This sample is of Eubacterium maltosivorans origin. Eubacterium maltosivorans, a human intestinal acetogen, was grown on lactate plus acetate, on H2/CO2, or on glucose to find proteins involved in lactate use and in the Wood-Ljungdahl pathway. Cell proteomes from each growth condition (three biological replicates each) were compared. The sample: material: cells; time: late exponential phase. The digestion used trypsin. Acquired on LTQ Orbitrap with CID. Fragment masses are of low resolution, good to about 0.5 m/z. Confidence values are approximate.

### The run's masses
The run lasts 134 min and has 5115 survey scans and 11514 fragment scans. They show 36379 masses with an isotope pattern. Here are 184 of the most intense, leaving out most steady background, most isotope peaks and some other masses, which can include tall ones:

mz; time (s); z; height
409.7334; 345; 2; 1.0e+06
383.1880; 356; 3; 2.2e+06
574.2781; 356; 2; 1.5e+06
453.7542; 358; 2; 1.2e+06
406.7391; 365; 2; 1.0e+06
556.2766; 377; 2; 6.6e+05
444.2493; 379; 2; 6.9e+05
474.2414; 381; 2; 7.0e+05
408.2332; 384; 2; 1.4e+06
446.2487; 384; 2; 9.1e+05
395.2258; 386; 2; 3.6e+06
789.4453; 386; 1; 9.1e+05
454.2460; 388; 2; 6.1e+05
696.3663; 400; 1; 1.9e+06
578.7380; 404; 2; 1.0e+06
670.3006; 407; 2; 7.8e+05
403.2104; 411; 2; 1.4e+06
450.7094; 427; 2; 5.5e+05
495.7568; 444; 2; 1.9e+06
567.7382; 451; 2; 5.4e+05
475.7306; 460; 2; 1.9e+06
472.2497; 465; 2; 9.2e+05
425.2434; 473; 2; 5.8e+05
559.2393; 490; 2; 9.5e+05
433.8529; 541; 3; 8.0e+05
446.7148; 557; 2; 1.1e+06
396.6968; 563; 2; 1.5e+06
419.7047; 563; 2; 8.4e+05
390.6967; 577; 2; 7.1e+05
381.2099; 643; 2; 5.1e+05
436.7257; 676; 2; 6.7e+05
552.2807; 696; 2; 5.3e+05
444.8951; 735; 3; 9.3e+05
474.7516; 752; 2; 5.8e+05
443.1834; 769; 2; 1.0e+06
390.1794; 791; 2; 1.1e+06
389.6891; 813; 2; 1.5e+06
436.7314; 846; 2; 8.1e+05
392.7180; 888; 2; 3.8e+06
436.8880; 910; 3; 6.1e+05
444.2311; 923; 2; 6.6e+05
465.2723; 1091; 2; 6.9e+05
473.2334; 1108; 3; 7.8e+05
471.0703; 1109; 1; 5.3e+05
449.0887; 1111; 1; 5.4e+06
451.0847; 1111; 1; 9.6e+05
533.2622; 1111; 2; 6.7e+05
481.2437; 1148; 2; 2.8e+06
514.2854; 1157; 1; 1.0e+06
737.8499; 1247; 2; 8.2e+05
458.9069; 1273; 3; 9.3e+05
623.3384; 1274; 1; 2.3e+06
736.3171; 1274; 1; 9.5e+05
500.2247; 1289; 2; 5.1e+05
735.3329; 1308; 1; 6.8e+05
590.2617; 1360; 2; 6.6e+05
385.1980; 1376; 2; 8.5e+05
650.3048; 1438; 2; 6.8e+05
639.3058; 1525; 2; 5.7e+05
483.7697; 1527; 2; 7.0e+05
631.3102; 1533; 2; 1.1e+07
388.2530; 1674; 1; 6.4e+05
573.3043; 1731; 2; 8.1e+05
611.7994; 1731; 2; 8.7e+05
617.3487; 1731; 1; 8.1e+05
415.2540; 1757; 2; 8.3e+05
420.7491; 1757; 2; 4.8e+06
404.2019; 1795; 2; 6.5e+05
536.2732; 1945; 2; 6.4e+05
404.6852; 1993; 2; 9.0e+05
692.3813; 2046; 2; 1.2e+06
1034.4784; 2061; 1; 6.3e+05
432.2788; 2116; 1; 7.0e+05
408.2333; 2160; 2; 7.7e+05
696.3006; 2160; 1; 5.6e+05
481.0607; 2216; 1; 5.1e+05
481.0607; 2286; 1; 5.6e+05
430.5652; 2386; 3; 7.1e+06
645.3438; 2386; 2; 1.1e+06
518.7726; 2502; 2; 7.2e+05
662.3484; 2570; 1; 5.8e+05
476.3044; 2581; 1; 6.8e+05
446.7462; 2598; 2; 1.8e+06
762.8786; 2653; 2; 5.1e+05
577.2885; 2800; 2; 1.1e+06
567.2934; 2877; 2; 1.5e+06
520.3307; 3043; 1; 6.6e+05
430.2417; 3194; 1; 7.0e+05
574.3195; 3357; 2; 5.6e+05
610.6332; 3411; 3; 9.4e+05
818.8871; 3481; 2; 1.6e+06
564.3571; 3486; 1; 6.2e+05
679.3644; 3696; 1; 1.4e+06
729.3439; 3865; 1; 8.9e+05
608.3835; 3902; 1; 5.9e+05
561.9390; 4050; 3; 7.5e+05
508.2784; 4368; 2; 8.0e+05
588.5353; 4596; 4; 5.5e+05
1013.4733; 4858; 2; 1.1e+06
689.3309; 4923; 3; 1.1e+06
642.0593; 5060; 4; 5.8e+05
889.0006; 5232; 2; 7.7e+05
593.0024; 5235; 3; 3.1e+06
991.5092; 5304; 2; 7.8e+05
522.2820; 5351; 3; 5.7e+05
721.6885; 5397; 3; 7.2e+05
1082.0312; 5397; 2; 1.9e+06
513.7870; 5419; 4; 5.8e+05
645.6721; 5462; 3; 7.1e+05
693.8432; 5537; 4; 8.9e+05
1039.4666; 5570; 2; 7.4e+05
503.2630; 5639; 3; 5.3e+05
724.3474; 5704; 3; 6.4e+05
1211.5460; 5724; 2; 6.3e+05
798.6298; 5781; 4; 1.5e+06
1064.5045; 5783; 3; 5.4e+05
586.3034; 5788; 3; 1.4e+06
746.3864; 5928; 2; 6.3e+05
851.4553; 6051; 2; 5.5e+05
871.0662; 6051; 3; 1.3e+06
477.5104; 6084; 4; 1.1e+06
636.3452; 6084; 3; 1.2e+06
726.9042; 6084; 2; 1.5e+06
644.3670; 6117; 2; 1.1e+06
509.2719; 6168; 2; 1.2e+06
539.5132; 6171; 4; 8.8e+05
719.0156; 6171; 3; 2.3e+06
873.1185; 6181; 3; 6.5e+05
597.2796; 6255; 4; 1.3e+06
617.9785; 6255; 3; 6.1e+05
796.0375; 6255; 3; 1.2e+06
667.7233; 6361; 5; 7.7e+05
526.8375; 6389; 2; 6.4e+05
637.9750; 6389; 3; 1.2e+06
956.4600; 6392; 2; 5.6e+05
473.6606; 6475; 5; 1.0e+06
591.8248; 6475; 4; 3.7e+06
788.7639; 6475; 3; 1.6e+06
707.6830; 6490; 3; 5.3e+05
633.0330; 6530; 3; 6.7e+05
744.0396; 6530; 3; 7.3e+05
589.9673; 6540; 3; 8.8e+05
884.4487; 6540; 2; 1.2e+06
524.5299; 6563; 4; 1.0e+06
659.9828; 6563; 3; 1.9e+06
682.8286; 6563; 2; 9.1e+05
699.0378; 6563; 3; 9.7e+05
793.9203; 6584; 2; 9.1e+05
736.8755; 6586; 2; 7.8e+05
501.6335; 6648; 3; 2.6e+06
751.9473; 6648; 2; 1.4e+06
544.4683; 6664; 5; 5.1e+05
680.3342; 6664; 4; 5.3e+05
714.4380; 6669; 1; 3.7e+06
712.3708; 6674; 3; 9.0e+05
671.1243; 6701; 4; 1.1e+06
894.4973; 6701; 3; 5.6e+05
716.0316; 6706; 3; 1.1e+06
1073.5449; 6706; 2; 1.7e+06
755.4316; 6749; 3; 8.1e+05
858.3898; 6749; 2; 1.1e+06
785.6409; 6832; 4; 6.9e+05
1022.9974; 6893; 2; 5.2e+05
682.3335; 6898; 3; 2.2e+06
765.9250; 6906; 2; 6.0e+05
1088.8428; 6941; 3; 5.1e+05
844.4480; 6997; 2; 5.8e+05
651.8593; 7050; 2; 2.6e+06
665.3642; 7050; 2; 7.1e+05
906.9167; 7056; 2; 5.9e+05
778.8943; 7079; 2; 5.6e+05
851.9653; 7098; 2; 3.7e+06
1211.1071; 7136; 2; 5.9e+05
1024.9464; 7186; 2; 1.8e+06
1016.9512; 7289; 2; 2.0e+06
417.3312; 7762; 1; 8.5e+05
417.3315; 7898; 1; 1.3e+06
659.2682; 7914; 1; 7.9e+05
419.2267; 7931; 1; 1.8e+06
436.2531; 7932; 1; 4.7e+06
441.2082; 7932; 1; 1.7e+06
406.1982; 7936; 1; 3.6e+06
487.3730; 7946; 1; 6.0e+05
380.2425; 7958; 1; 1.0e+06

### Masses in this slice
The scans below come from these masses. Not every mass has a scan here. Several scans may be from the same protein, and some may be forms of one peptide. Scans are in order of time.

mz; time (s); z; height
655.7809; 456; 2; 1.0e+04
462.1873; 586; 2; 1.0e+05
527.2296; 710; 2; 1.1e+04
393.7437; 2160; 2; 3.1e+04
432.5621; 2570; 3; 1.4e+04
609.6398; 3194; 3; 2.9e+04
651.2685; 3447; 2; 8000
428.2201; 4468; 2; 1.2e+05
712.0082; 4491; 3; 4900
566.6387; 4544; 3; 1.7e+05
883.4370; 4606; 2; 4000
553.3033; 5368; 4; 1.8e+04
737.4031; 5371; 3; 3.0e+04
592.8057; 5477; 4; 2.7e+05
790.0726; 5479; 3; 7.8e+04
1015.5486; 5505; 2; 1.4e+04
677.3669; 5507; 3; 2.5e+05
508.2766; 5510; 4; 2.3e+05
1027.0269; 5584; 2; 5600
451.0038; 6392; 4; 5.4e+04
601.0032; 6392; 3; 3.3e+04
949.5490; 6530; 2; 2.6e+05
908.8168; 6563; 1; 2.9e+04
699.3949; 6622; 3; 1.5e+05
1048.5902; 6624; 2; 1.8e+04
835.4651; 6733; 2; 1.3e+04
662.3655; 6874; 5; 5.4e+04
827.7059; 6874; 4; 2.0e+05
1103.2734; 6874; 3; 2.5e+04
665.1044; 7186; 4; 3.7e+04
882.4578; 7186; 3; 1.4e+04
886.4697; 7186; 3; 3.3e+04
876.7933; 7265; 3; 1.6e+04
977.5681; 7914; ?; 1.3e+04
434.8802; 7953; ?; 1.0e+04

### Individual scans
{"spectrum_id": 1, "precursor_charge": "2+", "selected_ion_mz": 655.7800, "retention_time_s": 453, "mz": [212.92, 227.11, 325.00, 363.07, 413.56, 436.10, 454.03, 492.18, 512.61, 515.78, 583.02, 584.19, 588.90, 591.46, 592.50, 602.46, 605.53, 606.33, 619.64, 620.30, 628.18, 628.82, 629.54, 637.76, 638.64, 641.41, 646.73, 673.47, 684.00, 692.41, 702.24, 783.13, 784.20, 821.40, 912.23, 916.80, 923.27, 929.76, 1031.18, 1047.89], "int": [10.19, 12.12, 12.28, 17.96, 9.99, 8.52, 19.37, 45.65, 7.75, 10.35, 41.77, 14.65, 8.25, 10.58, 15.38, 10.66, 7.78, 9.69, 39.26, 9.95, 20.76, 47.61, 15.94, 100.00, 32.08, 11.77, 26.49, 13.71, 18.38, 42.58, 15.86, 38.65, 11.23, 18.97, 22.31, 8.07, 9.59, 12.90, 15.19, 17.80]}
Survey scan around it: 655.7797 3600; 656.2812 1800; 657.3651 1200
Assigned peaks:
* 363.07 = y3 +TDK
* 492.18 = y4 +E
* 692.41 = y6 +TV
* 821.40 = y7 +E
* 227.11 = b2-H2O
* 702.24 = b7-H2O
* 591.46 = y5 or y11++
* 646.73 = p-H2O++
Proposed peptide: EDGSTETVETDK - 0.90
Source protein: Dihydrolipoyl dehydrogenase (lpdA, A0A4P9CBA1)

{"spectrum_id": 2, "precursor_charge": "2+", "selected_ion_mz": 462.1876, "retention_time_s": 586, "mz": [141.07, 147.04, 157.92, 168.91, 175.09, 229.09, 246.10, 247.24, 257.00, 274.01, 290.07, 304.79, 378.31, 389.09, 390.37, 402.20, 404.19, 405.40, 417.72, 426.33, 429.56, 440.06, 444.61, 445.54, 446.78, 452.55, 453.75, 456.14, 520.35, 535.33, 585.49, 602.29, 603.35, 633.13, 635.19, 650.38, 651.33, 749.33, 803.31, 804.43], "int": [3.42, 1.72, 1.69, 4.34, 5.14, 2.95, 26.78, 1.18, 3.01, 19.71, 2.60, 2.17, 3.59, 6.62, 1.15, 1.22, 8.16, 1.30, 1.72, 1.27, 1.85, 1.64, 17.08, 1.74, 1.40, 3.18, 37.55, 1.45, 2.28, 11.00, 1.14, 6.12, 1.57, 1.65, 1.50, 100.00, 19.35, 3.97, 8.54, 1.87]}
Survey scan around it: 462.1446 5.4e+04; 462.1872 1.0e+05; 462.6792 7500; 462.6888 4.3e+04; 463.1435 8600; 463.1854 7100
Assigned peaks:
* 175.09 = y1 +R
* 290.07 = y2 +D
* 404.19 = y3 +N
* 535.33 = y4 +M
* 650.38 = y5 +D
* 274.01 = b2 +C(pam)V
* 389.09 = b3 +D
* 520.35 = b4 +M
* 246.10 = a2
* 651.33 = y5 M+1
Proposed peptide: C(pam)VDMNDR - 0.99
Source protein: Formate--tetrahydrofolate ligase (fhs, A0A4P9C900)

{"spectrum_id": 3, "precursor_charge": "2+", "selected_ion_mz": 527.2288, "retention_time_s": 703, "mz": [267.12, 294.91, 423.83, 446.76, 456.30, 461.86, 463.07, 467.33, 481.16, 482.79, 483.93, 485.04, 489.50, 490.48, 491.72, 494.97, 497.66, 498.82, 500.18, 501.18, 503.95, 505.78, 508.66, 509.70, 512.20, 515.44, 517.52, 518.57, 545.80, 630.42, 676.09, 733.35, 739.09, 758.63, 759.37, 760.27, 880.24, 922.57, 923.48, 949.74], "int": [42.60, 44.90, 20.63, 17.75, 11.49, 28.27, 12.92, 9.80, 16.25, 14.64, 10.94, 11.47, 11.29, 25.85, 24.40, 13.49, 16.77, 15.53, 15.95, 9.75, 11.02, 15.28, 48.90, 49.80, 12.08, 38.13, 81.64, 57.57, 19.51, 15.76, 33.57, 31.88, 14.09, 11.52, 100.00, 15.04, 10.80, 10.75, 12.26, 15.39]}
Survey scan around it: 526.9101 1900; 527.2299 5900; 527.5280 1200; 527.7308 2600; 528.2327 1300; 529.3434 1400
Assigned peaks:
* 630.42 = y5
* 759.37 = y6 +E
* 922.57 = y7 +Y
* 461.86 = y7++
* 294.91 = b2 +MY
* 267.12 = a2
* 760.27 = y6 M+1
Proposed peptide: MYEEQEPK - 0.95
Source protein: HdeD family acid-resistance protein (CPZ25_016540, A0A4P9CDA3)

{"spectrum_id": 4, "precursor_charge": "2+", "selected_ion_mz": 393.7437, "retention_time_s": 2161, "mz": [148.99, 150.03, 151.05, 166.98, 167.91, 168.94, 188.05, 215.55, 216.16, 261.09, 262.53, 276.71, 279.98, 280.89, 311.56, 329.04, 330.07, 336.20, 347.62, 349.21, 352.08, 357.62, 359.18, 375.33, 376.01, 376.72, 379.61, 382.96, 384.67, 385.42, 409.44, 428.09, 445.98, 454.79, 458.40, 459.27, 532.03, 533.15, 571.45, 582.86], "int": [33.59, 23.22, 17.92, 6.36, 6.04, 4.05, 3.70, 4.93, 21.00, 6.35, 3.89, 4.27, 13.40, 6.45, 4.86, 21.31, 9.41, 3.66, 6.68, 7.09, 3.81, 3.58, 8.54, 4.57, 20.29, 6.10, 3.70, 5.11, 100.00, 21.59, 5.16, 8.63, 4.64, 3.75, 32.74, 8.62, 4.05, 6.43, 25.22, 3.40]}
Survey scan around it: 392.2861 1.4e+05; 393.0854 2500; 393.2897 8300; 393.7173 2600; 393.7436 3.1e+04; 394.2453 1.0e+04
Assigned peaks:
* 359.18 = y3 +ALR
* 458.40 = y4 +V
* 571.45 = y5 +L
* 216.16 = b2 +NT
* 329.04 = b3 +L
* 428.09 = b4 +V
* 188.05 = a2
* 384.67 = p-H2O++
* 459.27 = y4 M+1
Proposed peptide: NTLVALR - 0.80
Source protein: Formate--tetrahydrofolate ligase (fhs, A0A4P9C900), if the peptide is right

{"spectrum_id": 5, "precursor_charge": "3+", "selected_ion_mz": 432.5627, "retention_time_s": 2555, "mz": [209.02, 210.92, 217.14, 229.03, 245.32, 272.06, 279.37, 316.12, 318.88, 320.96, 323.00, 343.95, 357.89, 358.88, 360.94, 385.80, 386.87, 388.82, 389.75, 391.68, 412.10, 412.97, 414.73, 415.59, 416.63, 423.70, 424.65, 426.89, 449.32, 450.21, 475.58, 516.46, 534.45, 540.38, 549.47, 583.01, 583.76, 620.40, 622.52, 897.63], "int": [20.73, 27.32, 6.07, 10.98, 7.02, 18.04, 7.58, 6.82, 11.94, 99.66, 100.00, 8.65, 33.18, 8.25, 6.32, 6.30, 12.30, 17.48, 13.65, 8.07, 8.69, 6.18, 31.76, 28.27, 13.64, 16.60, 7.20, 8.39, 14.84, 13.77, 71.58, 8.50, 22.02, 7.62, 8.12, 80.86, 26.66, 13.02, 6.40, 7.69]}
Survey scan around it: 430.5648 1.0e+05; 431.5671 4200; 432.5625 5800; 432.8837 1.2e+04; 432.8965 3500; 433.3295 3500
Assigned peaks:
* 272.06 = y5++
* 897.63 = y8 +PKE
* 449.32 = y8++
* 534.45 = y10++ +GL
* 583.01 = y11++ +P
* 229.03 = b2 +MP
* 391.68 = y7-H2O++
* 426.89 = p-H2O+++
Proposed peptide: MPGLPKEPAAER - 0.90
Source protein: Formate--tetrahydrofolate ligase (fhs, A0A4P9C900)

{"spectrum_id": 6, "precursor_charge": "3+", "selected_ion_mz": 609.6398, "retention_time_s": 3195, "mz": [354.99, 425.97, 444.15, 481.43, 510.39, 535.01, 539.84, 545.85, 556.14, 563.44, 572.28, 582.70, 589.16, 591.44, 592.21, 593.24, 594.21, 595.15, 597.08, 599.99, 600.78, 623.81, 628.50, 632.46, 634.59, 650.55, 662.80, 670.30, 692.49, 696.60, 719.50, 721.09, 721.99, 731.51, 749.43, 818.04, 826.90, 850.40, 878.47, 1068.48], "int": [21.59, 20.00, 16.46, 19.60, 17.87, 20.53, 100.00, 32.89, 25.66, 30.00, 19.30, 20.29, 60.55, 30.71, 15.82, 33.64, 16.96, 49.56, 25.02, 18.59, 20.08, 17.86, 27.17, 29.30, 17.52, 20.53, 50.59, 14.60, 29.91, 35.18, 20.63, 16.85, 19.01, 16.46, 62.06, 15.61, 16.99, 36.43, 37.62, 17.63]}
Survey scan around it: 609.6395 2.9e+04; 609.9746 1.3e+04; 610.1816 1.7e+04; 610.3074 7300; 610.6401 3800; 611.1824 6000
Assigned peaks:
* 563.44 = y5
* 749.43 = y7 +VS
* 878.47 = y8 +E
* 850.40 = b9
* 425.97 = b9++
* 539.84 = b11++ +VE
* 731.51 = y7-H2O
* 589.16 = y11++ or b12++
* 632.46 = b7-H2O or y6-H2O
* 650.55 = b7 or y6
Proposed peptide: VHTGVGVAEVEVSDDSVK - 0.90
Source protein: Dihydrolipoyl dehydrogenase (lpdA, A0A4P9CBA1)

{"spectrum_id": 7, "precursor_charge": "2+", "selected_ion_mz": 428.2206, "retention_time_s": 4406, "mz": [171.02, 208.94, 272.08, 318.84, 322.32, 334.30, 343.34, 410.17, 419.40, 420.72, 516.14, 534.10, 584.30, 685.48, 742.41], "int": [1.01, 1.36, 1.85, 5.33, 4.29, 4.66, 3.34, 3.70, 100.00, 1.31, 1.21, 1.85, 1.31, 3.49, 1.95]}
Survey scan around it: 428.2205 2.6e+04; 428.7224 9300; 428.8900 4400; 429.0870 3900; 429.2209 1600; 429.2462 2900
Assigned peaks:
* 322.32 = y2 +FR
* 685.48 = y5 +TFD
* 343.34 = y5++
* 334.30 = y5-H2O++
* 419.40 = p-H2O++
Proposed peptide: LGTFDFR - 0.99
Source protein: Dihydrolipoyl dehydrogenase (lpdA, A0A4P9CBA1)

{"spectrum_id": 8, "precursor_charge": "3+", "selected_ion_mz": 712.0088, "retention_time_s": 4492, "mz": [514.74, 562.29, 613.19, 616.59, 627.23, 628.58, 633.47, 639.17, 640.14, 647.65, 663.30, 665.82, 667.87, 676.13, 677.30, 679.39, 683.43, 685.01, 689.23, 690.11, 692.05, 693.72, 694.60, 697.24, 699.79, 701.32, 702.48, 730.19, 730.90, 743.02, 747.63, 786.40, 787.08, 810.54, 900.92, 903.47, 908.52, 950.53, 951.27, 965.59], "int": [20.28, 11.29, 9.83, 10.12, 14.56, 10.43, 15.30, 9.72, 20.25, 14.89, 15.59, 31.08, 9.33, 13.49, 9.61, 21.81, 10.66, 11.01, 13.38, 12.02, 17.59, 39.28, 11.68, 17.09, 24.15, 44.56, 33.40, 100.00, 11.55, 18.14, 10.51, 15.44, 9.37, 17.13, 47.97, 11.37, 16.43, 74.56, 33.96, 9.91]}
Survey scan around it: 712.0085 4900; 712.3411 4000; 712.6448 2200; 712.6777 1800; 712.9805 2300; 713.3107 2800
Assigned peaks:
* 665.82 = y12++
* 701.32 = y13++ +A
* 730.19 = y14++ +G
* 900.92 = y17++ +DNL
* 950.53 = y18++ +V
* 786.40 = y15++ or b8-H2O
Proposed peptide: SFVDNLGAQDAGVEVDERGR - 0.90
Source protein: Dihydrolipoyl dehydrogenase (lpdA, A0A4P9CBA1)

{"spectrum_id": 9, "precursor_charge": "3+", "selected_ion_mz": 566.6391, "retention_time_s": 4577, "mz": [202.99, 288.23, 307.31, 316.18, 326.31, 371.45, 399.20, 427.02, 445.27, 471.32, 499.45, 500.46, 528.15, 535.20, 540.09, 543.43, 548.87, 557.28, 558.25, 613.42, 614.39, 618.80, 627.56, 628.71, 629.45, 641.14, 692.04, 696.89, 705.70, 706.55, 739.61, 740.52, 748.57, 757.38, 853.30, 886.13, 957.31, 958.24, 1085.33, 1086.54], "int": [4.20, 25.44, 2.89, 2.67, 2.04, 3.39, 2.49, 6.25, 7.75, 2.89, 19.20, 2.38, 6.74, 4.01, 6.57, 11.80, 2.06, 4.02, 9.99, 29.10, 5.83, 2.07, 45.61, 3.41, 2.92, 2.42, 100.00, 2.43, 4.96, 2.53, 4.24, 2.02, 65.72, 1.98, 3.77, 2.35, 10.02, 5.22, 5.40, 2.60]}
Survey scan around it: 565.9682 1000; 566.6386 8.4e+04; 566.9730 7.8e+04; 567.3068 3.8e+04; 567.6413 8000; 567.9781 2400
Assigned peaks:
* 288.23 = y2 +IR
* 613.42 = y5 +PLD
* 307.31 = y5++
* 371.45 = y6++ +K
* 471.32 = y8++ +EA
* 627.56 = y11++ +IAQ
* 692.04 = y12++ +E
* 748.57 = y13++ +I
* 202.99 = b2 +SD
* 316.18 = b3 +I
* 445.27 = b4 +E
* 558.25 = b5 +I
* 629.45 = b6 +A
* 757.38 = b7 +Q
* 957.31 = b9 +EA
* 543.43 = b10++ +K
* 696.89 = b13-H2O++
* 499.45 = y13+++ or y4-NH3
* 614.39 = y5 M+1
* 958.24 = b9 M+1
Proposed peptide: SDIEIAQEAKPLDIR - 0.99
Source protein: Formate--tetrahydrofolate ligase (fhs, A0A4P9C900)

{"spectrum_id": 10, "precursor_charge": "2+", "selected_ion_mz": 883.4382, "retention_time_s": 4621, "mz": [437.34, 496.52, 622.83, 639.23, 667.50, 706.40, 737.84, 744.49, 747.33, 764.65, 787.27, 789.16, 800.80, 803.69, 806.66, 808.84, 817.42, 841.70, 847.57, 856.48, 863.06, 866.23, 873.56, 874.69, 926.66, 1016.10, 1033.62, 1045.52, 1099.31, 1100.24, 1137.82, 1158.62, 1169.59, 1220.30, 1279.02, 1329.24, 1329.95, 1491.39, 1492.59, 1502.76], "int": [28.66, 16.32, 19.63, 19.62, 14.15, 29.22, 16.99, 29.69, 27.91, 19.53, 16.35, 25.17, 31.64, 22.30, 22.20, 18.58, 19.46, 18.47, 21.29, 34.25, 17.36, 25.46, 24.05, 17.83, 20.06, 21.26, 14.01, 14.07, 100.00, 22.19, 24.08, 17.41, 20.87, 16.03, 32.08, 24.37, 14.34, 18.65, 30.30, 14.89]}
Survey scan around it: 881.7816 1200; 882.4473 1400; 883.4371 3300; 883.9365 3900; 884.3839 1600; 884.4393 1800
Assigned peaks:
* 873.56 = y9
* 1099.31 = y11 +PE
* 1492.59 = y14 +YTE
* 856.48 = y9-NH3
* 1045.52 = b9-H2O
* 639.23 = a5
* 437.34 = b3 or y9++
* 1100.24 = y11 M+1
Proposed peptide: C(pam)VYTEPEVAGVGLTEK - 0.90
Source protein: Dihydrolipoyl dehydrogenase (lpdA, A0A4P9CBA1)

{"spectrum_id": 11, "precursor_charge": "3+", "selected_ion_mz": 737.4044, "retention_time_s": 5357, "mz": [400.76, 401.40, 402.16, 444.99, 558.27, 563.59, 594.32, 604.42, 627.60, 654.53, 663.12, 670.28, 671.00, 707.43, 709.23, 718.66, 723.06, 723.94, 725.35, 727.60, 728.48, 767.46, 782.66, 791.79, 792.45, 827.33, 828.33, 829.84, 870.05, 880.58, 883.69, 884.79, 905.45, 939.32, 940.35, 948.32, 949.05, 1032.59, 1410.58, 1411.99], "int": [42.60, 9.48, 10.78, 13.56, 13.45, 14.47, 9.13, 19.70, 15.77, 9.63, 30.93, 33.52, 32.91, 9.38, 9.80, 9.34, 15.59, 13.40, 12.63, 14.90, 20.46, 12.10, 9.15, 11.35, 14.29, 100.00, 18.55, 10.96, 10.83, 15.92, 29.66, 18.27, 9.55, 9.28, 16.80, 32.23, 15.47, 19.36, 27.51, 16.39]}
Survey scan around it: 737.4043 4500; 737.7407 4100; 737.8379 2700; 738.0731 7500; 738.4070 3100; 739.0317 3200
Relative to scan 9, this peptide measures about 512.30 Da heavier. The peaks in common include that scan's b4 and b5. Shifted by that mass, divided by the ion's charge: that scan's y5++ to 563.59 (y10++ here), y6++ to 627.60 (y11++ here), y8++ to 727.60 (y13++ here), y11++ to 883.69 (y16++ here), y12++ to 948.32 (y17++ here).
Assigned peaks:
* 402.16 = y4
* 400.76 = y7++ +IRE
* 563.59 = y10++ +PLD
* 627.60 = y11++ +K
* 663.12 = y12++ +A
* 727.60 = y13++ +E
* 791.79 = y14++ +Q
* 827.33 = y15++ +A
* 883.69 = y16++ +I
* 948.32 = y17++ +E
* 444.99 = b4
* 558.27 = b5 +I
* 1410.58 = b13
* 905.45 = b16++ +IRE
* 1032.59 = b19++ +IAA
* 940.35 = b9-NH3
* 670.28 = y18+++ or y6-NH3
Proposed peptide: SDIEIAQEAKPLDIREIAAK - 0.99
Source protein: Formate--tetrahydrofolate ligase (fhs, A0A4P9C900)

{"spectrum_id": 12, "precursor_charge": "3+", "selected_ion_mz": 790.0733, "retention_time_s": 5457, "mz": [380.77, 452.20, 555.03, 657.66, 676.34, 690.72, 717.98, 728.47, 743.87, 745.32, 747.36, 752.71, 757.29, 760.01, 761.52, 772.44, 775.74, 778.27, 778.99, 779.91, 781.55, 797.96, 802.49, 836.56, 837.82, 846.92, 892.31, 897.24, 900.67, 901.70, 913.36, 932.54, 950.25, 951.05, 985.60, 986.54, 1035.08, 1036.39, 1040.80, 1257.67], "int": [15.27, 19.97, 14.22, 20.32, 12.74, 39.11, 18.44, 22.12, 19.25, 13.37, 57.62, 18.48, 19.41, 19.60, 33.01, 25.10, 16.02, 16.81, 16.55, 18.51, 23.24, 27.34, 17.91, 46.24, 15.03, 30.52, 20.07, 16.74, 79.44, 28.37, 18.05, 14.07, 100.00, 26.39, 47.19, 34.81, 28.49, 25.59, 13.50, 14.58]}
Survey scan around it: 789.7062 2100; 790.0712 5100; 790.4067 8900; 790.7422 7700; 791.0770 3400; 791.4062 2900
Assigned peaks:
* 676.34 = y6
* 747.36 = y7 +A
* 743.87 = y14++
* 778.99 = y15++ +A
* 900.67 = y17++ +EN
* 950.25 = y18++ +V
* 985.60 = y19++ +A
* 657.66 = y19+++
* 1035.08 = y20++ +V
* 690.72 = y20+++
* 1257.67 = b13
* 761.52 = b15++ +KH
* 846.92 = b17++ +VA
* 802.49 = b16-H2O++
Proposed peptide: EGIVAVENAMGADKHVAYAAVPR - 0.90
Source protein: Dihydrolipoyl dehydrogenase (lpdA, A0A4P9CBA1)

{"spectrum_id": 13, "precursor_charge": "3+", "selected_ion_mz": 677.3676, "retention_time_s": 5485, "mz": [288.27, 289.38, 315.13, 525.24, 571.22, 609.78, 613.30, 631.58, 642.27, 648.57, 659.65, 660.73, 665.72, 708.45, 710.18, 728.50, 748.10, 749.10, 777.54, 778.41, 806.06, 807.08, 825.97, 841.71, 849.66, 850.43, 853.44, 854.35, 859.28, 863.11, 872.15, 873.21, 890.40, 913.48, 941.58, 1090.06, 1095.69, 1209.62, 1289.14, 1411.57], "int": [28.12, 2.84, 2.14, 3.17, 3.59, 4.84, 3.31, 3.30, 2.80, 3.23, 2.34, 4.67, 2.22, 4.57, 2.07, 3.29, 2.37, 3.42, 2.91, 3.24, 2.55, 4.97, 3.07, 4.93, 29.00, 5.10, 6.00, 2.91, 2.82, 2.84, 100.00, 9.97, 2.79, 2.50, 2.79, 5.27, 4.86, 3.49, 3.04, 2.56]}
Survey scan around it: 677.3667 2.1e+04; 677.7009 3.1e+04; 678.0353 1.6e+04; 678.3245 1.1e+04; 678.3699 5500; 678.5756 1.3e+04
Against scan 9, this peptide measures about 332.19 Da heavier. Recurring here: that scan's y2 and y5. Shifted by that mass: scan 9's b3 to 648.57 (b6 here), b4 to 777.54 (b7 here), b5 to 890.40 (b8 here).
Assigned peaks:
* 288.27 = y2 +IR
* 613.30 = y5 +PLD
* 941.58 = y8 +EAK
* 571.22 = y10++ +AQ
* 849.66 = y15++
* 913.48 = y16++ +K
* 648.57 = b6
* 777.54 = b7 +E
* 890.40 = b8 +I
* 872.15 = b16++
* 863.11 = b16-H2O++
Proposed peptide: GFKSDIEIAQEAKPLDIR - 0.99
Source protein: Formate--tetrahydrofolate ligase (fhs, A0A4P9C900)

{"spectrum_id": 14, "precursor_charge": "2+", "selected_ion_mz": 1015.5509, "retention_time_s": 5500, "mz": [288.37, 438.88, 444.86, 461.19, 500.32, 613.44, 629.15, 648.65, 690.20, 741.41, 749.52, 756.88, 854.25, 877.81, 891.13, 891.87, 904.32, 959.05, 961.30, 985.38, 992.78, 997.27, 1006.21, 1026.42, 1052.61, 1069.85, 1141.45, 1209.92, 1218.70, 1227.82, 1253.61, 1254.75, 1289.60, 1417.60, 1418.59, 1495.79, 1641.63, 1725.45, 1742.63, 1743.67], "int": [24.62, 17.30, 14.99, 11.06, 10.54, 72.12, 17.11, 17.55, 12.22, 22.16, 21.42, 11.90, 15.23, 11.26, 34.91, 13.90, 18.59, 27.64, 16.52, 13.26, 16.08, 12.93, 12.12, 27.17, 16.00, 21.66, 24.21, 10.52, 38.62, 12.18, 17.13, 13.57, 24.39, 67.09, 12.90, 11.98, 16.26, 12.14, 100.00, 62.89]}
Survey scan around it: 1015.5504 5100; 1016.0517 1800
Relative to scan 9, the neutral mass is about 332.19 Da heavier. Shared peaks include scan 9's y2 and y5. Moved by the same mass: scan 9's b6 to 961.30 (b9 here), b9 to 1289.60 (b12 here).
Assigned peaks:
* 288.37 = y2 +IR
* 613.44 = y5 +PLD
* 741.41 = y6 +K
* 1253.61 = y11
* 1495.79 = y13 +IE
* 961.30 = b9
* 1218.70 = b11 +QE
* 1289.60 = b12 +A
* 1417.60 = b13 +K
* 1742.63 = b16 +PLD
* 1052.61 = y9-NH3
* 1254.75 = y11 M+1
* 1418.59 = b13 M+1
* 1743.67 = b16 M+1
Proposed peptide: GFKSDIEIAQEAKPLDIR - 0.90
Source protein: Formate--tetrahydrofolate ligase (fhs, A0A4P9C900)

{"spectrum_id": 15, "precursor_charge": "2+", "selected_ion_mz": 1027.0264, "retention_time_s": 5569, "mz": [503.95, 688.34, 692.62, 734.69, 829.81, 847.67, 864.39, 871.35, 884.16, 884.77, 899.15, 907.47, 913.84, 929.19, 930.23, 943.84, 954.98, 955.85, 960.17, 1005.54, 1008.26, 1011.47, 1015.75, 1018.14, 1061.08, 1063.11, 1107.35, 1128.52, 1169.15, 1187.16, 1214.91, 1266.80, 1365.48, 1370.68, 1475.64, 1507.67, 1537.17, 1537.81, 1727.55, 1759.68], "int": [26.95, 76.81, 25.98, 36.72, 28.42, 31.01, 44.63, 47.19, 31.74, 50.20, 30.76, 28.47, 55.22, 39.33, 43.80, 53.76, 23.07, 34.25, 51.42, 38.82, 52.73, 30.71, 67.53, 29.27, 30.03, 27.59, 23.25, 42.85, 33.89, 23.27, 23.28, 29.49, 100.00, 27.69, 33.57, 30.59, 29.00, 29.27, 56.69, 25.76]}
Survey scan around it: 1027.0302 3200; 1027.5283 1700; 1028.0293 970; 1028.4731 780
Assigned peaks:
* 688.34 = y7
* 884.16 = y9 +PV
* 1128.52 = y11 +DE
* 1507.67 = y14 +TYD
* 1727.55 = y16 +GY
* 864.39 = y16++
* 913.84 = y17++ +V
* 1365.48 = b12
* 1537.81 = b14 +TA
* 907.47 = b8-H2O
* 1018.14 = p-H2O++
Proposed peptide: IIVGYTYDDEPVTAGQLKA - 0.90
Source protein: Formate--tetrahydrofolate ligase (fhs, A0A4P9C900)

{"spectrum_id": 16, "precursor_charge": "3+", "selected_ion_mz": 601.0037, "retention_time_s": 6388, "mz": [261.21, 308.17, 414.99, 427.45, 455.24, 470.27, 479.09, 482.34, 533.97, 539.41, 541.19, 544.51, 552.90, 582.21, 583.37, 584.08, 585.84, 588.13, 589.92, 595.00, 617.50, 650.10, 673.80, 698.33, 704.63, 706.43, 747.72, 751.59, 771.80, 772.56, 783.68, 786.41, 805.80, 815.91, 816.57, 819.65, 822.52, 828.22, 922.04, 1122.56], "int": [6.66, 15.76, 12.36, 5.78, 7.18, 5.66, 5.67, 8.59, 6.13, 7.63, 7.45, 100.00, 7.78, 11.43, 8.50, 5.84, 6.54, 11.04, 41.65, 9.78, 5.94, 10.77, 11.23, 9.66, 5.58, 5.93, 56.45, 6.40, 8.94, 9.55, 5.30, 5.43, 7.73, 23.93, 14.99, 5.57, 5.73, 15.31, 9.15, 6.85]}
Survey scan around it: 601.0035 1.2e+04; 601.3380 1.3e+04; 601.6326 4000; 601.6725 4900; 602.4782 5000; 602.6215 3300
Assigned peaks:
* 414.99 = y7++
* 617.50 = y10++ +FEE
* 673.80 = y11++ +L
* 747.72 = y12++ +F
* 815.91 = y13++ +H
* 582.21 = y14+++ +I
* 308.17 = b3 +GIH
* 455.24 = b4 +F
* 771.80 = b13++
* 828.22 = b14++ +I
* 544.51 = b9++ or y13+++
* 595.00 = p-H2O+++
Proposed peptide: GIHFLFEENKVNLIK - 0.99
Source protein: Dihydrolipoyl dehydrogenase (lpdA, A0A4P9CBA1)

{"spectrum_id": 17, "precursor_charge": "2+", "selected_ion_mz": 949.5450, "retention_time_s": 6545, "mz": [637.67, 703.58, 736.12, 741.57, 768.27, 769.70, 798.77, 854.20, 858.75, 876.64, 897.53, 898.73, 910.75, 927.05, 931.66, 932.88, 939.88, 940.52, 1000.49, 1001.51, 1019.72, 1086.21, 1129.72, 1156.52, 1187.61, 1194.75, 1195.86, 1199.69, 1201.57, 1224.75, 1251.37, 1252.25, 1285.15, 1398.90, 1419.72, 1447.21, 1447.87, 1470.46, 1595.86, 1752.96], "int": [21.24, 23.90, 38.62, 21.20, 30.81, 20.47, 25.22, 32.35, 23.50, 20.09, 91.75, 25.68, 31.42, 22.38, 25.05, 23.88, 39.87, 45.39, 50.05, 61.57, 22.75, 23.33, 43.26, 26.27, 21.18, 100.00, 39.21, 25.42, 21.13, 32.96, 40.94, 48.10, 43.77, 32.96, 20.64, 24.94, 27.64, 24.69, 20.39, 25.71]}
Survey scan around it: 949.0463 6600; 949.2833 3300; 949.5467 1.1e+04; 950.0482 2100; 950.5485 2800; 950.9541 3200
Assigned peaks:
* 703.58 = y7
* 1000.49 = y10 +PSL
* 1129.72 = y11 +E
* 1398.90 = y13 +LR
* 768.27 = b7
* 897.53 = b8 +E
* 1194.75 = b11 +PSL
* 1447.87 = b14 +GPV
* 940.52 = p-H2O++
* 1195.86 = b11 M+1
Proposed peptide: NTLVALREPSLGPVFGVK picked at isotope +1 - 0.45
Source protein: Formate--tetrahydrofolate ligase (fhs, A0A4P9C900), if the peptide is right

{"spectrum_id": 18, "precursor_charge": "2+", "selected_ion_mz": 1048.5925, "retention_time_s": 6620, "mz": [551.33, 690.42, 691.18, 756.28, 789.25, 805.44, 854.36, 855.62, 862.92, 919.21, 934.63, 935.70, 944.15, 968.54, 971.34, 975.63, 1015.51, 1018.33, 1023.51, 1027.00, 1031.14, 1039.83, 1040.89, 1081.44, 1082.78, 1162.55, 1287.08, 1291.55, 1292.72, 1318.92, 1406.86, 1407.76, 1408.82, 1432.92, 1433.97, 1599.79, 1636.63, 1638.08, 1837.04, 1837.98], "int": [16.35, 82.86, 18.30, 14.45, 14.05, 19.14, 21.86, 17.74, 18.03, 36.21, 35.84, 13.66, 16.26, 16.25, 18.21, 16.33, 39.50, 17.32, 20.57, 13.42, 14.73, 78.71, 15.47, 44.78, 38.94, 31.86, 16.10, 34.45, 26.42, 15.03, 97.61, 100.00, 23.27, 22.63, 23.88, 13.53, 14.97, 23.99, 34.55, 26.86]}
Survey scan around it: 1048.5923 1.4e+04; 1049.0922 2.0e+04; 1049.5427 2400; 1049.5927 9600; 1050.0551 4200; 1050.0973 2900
Assigned peaks:
* 690.42 = y6
* 805.44 = y7 +D
* 1015.51 = y9 +PL
* 1162.55 = y10 +F
* 1318.92 = y11 +R
* 1432.92 = y12 +N
* 551.33 = b6
* 934.63 = b9 +INR
* 1406.86 = b13
* 1837.04 = b17
* 919.21 = b17++
* 975.63 = b18++ +L
* 1599.79 = y14-NH3
* 1039.83 = p-H2O++
* 935.70 = b9 M+1
* 1407.76 = b13 M+1
* 1433.97 = y12 M+1
* 1837.98 = b17 M+1
Proposed peptide: LPAVVAINRFPLDTEAELK - 0.99
Source protein: Formate--tetrahydrofolate ligase (fhs, A0A4P9C900)

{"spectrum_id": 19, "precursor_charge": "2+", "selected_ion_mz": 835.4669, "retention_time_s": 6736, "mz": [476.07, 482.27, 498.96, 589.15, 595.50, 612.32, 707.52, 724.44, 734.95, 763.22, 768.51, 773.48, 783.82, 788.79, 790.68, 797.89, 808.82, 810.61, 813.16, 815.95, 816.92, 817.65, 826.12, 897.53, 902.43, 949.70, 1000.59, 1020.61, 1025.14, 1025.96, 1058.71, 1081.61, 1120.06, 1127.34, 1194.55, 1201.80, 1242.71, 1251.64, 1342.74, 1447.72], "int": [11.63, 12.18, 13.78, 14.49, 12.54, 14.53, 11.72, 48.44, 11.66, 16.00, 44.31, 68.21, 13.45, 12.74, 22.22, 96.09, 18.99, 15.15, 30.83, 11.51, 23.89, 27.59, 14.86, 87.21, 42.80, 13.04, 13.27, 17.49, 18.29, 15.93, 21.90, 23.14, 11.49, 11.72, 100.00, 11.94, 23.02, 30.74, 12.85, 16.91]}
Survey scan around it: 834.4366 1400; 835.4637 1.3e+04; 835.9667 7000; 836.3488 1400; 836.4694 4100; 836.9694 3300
Assigned peaks:
* 476.07 = y5
* 589.15 = y6 +L
* 773.48 = y8 +PS
* 902.43 = y9 +E
* 1058.71 = y10 +R
* 1242.71 = y12 +AL
* 612.32 = b6
* 768.51 = b7 +R
* 897.53 = b8 +E
* 1081.61 = b10 +PS
* 1194.55 = b11 +L
* 1251.64 = b12 +G
* 1447.72 = b14 +PV
* 724.44 = b14++
* 797.89 = b15++ +F
* 482.27 = b5-NH3
* 595.50 = b6-NH3
Proposed peptide: NTLVALREPSLGPVFG - 0.99
Source protein: Formate--tetrahydrofolate ligase (fhs, A0A4P9C900)

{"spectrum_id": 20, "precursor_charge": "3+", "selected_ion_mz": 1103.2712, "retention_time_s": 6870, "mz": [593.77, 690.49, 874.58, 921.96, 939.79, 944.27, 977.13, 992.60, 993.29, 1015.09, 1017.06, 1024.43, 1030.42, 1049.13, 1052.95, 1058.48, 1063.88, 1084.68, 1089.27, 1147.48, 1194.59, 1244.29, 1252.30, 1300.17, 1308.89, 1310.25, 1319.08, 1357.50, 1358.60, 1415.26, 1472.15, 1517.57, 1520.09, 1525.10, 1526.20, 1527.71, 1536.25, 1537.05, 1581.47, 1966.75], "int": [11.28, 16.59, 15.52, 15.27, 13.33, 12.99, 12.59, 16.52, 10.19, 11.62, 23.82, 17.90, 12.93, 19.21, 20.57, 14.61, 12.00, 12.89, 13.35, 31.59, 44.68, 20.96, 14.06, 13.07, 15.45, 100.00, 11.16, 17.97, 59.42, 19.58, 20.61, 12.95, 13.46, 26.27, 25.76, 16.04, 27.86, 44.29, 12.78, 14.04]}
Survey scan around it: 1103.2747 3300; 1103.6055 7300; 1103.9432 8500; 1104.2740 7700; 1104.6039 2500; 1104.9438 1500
Relative to scan 18, the neutral mass is about 1211.62 Da heavier. The peaks in common include that scan's y6. Moved by the same mass, divided by the ion's charge: that scan's b17++ to 1525.10 (b27++ here), b18++ to 1581.47 (b28++ here).
Assigned peaks:
* 690.49 = y6
* 1358.60 = y24++
* 1415.26 = y25++ +I
* 1472.15 = y26++ +N
* 1536.25 = y27++ +E
* 1084.68 = b9
* 1147.48 = b20++
* 1252.30 = b22++ +PL
* 1525.10 = b27++
* 1017.06 = b27+++
* 1581.47 = b28++ +L
* 1194.59 = y21++ or b10-H2O
Proposed peptide: HVENITQVYKLPAVVAINRFPLDTEAELK - 0.90
Source protein: Formate--tetrahydrofolate ligase (fhs, A0A4P9C900)

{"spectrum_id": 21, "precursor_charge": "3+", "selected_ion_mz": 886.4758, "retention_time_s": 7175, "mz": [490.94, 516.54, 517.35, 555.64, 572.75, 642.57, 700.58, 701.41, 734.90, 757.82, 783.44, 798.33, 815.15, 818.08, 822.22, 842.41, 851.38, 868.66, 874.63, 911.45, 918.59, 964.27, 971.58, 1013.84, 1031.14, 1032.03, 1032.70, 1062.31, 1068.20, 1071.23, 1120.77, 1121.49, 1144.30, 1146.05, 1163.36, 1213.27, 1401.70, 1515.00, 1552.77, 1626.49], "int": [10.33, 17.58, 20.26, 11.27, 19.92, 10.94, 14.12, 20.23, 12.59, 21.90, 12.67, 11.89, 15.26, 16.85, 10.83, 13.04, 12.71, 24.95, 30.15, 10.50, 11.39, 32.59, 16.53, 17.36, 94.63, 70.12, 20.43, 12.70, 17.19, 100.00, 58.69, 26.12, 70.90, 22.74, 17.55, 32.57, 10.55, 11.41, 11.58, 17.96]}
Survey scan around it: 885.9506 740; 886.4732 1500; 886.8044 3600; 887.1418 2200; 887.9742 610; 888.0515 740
Assigned peaks:
* 1031.14 = y9
* 1144.30 = y10 +L
* 757.82 = y13++ +EQI
* 964.27 = y17++
* 1071.23 = y19++ +TI
* 1120.77 = y20++ +V
* 700.58 = b13++
* 1626.49 = b15 +IL
* 1163.36 = b21++
* 572.75 = y10++ or b11++
* 1032.03 = y9 M+1
Proposed peptide: MGTKVTIVEALEQILPNEDKDVSK - 0.90
Source protein: Dihydrolipoyl dehydrogenase (lpdA, A0A4P9CBA1)

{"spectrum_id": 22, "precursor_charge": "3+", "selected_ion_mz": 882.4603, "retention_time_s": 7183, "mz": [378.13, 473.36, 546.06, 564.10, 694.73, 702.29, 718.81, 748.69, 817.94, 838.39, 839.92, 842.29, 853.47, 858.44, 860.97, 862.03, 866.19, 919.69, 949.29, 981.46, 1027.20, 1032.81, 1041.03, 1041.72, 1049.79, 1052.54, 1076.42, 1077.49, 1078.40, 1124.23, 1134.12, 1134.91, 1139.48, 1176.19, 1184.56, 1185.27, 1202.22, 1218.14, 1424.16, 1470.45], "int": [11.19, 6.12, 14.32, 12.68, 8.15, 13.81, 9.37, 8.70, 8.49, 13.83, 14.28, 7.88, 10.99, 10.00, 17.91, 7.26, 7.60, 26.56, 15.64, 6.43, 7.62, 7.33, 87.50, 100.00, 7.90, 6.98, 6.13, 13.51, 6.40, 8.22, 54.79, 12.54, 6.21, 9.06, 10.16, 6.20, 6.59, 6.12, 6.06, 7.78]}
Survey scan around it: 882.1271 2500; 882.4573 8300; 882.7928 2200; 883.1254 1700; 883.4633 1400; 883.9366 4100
Assigned peaks:
* 853.47 = y8
* 1041.03 = y21++
* 694.73 = y21+++
* 1134.12 = y23++ +SV
* 1184.56 = y24++ +T
* 378.13 = b3 +M(ox)ET
* 564.10 = b5 +SV
* 860.97 = b17++
* 1052.54 = b21++
Proposed peptide: M(ox)ETSVPGVYAIGDIVATAQLAHVASK picked at isotope +1 - 0.60
Source protein: Dihydrolipoyl dehydrogenase (lpdA, A0A4P9CBA1), if the peptide is right

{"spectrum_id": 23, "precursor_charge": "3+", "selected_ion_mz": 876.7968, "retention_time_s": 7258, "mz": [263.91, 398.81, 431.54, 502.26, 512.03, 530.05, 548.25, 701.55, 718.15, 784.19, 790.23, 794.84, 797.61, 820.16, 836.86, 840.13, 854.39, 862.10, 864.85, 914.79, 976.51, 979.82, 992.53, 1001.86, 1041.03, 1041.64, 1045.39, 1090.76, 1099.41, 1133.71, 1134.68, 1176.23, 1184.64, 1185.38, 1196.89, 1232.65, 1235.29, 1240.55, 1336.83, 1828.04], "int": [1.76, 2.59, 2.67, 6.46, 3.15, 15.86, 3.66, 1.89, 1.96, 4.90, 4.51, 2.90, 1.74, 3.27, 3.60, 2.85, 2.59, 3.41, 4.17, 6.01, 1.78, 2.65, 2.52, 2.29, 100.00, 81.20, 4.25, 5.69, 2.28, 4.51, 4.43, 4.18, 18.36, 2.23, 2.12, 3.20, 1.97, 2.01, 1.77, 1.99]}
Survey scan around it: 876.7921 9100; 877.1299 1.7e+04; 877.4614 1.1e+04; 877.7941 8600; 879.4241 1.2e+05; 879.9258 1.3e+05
Assigned peaks:
* 1828.04 = y18
* 914.79 = y18++
* 992.53 = y20++ +GV
* 1041.03 = y21++ +P
* 1090.76 = y22++ +V
* 1184.64 = y24++ +TS
* 790.23 = y24+++
* 548.25 = b5
* 530.05 = b5-H2O
* 1232.65 = b25-H2O++
Proposed peptide: METSVPGVYAIGDIVATAQLAHVASK - 0.90
Source protein: Dihydrolipoyl dehydrogenase (lpdA, A0A4P9CBA1)

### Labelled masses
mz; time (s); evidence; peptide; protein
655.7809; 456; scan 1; EDGSTETVETDK; lpdA
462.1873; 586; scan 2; C(pam)VDMNDR; fhs
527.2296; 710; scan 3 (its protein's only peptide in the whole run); MYEEQEPK; HdeD family acid-resistance protein (A0A4P9CDA3) (rests on one peptide)
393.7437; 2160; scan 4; NTLVALR (uncertain); fhs, if the peptide is right
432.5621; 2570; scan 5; MPGLPKEPAAER; fhs
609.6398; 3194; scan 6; VHTGVGVAEVEVSDDSVK; lpdA
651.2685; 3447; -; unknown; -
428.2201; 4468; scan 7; LGTFDFR; lpdA
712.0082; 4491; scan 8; SFVDNLGAQDAGVEVDERGR; lpdA
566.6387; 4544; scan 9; SDIEIAQEAKPLDIR; fhs
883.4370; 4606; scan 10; C(pam)VYTEPEVAGVGLTEK; lpdA
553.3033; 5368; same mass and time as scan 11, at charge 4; SDIEIAQEAKPLDIREIAAK; fhs
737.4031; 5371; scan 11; SDIEIAQEAKPLDIREIAAK; fhs
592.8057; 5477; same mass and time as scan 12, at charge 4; EGIVAVENAMGADKHVAYAAVPR; lpdA
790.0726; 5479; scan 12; EGIVAVENAMGADKHVAYAAVPR; lpdA
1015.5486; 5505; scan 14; GFKSDIEIAQEAKPLDIR; fhs
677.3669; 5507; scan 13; GFKSDIEIAQEAKPLDIR; fhs
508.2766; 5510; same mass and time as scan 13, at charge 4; GFKSDIEIAQEAKPLDIR; fhs
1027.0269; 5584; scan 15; IIVGYTYDDEPVTAGQLKA; fhs
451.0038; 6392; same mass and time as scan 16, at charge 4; GIHFLFEENKVNLIK; lpdA
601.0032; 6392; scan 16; GIHFLFEENKVNLIK; lpdA
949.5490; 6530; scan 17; NTLVALREPSLGPVFGVK picked at isotope +1 (only a guess); fhs, if the peptide is right
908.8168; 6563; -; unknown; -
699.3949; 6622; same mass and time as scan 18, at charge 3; LPAVVAINRFPLDTEAELK; fhs
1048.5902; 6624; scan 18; LPAVVAINRFPLDTEAELK; fhs
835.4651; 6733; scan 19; NTLVALREPSLGPVFG; fhs
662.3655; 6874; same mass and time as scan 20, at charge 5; HVENITQVYKLPAVVAINRFPLDTEAELK; fhs
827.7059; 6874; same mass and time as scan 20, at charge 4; HVENITQVYKLPAVVAINRFPLDTEAELK; fhs
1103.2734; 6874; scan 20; HVENITQVYKLPAVVAINRFPLDTEAELK; fhs
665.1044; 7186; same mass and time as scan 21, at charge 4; MGTKVTIVEALEQILPNEDKDVSK; lpdA
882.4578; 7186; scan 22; M(ox)ETSVPGVYAIGDIVATAQLAHVASK picked at isotope +1 (uncertain); lpdA, if the peptide is right
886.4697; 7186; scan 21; MGTKVTIVEALEQILPNEDKDVSK; lpdA
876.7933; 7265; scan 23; METSVPGVYAIGDIVATAQLAHVASK; lpdA
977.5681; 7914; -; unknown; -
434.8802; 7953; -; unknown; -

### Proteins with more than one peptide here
- Scans 1, 6, 7, 8, 10, 12, 16, 21 and 23: 9 peptides of Dihydrolipoyl dehydrogenase (lpdA, A0A4P9CBA1). These scans cover residues 94-108, 124-135, 192-215, 228-245, 267-286, 293-357 and 368-374 of its 457 residues. Scan 22 may belong here too.
- Scans 2, 5, 9, 11, 13, 14, 15, 18, 19 and 20: 9 peptides of Formate--tetrahydrofolate ligase (fhs, A0A4P9C900). These scans cover residues 2-24, 89-104, 167-173, 223-241, 365-393 and 535-546 of its 559 residues. Scans 4 and 17 may belong here too.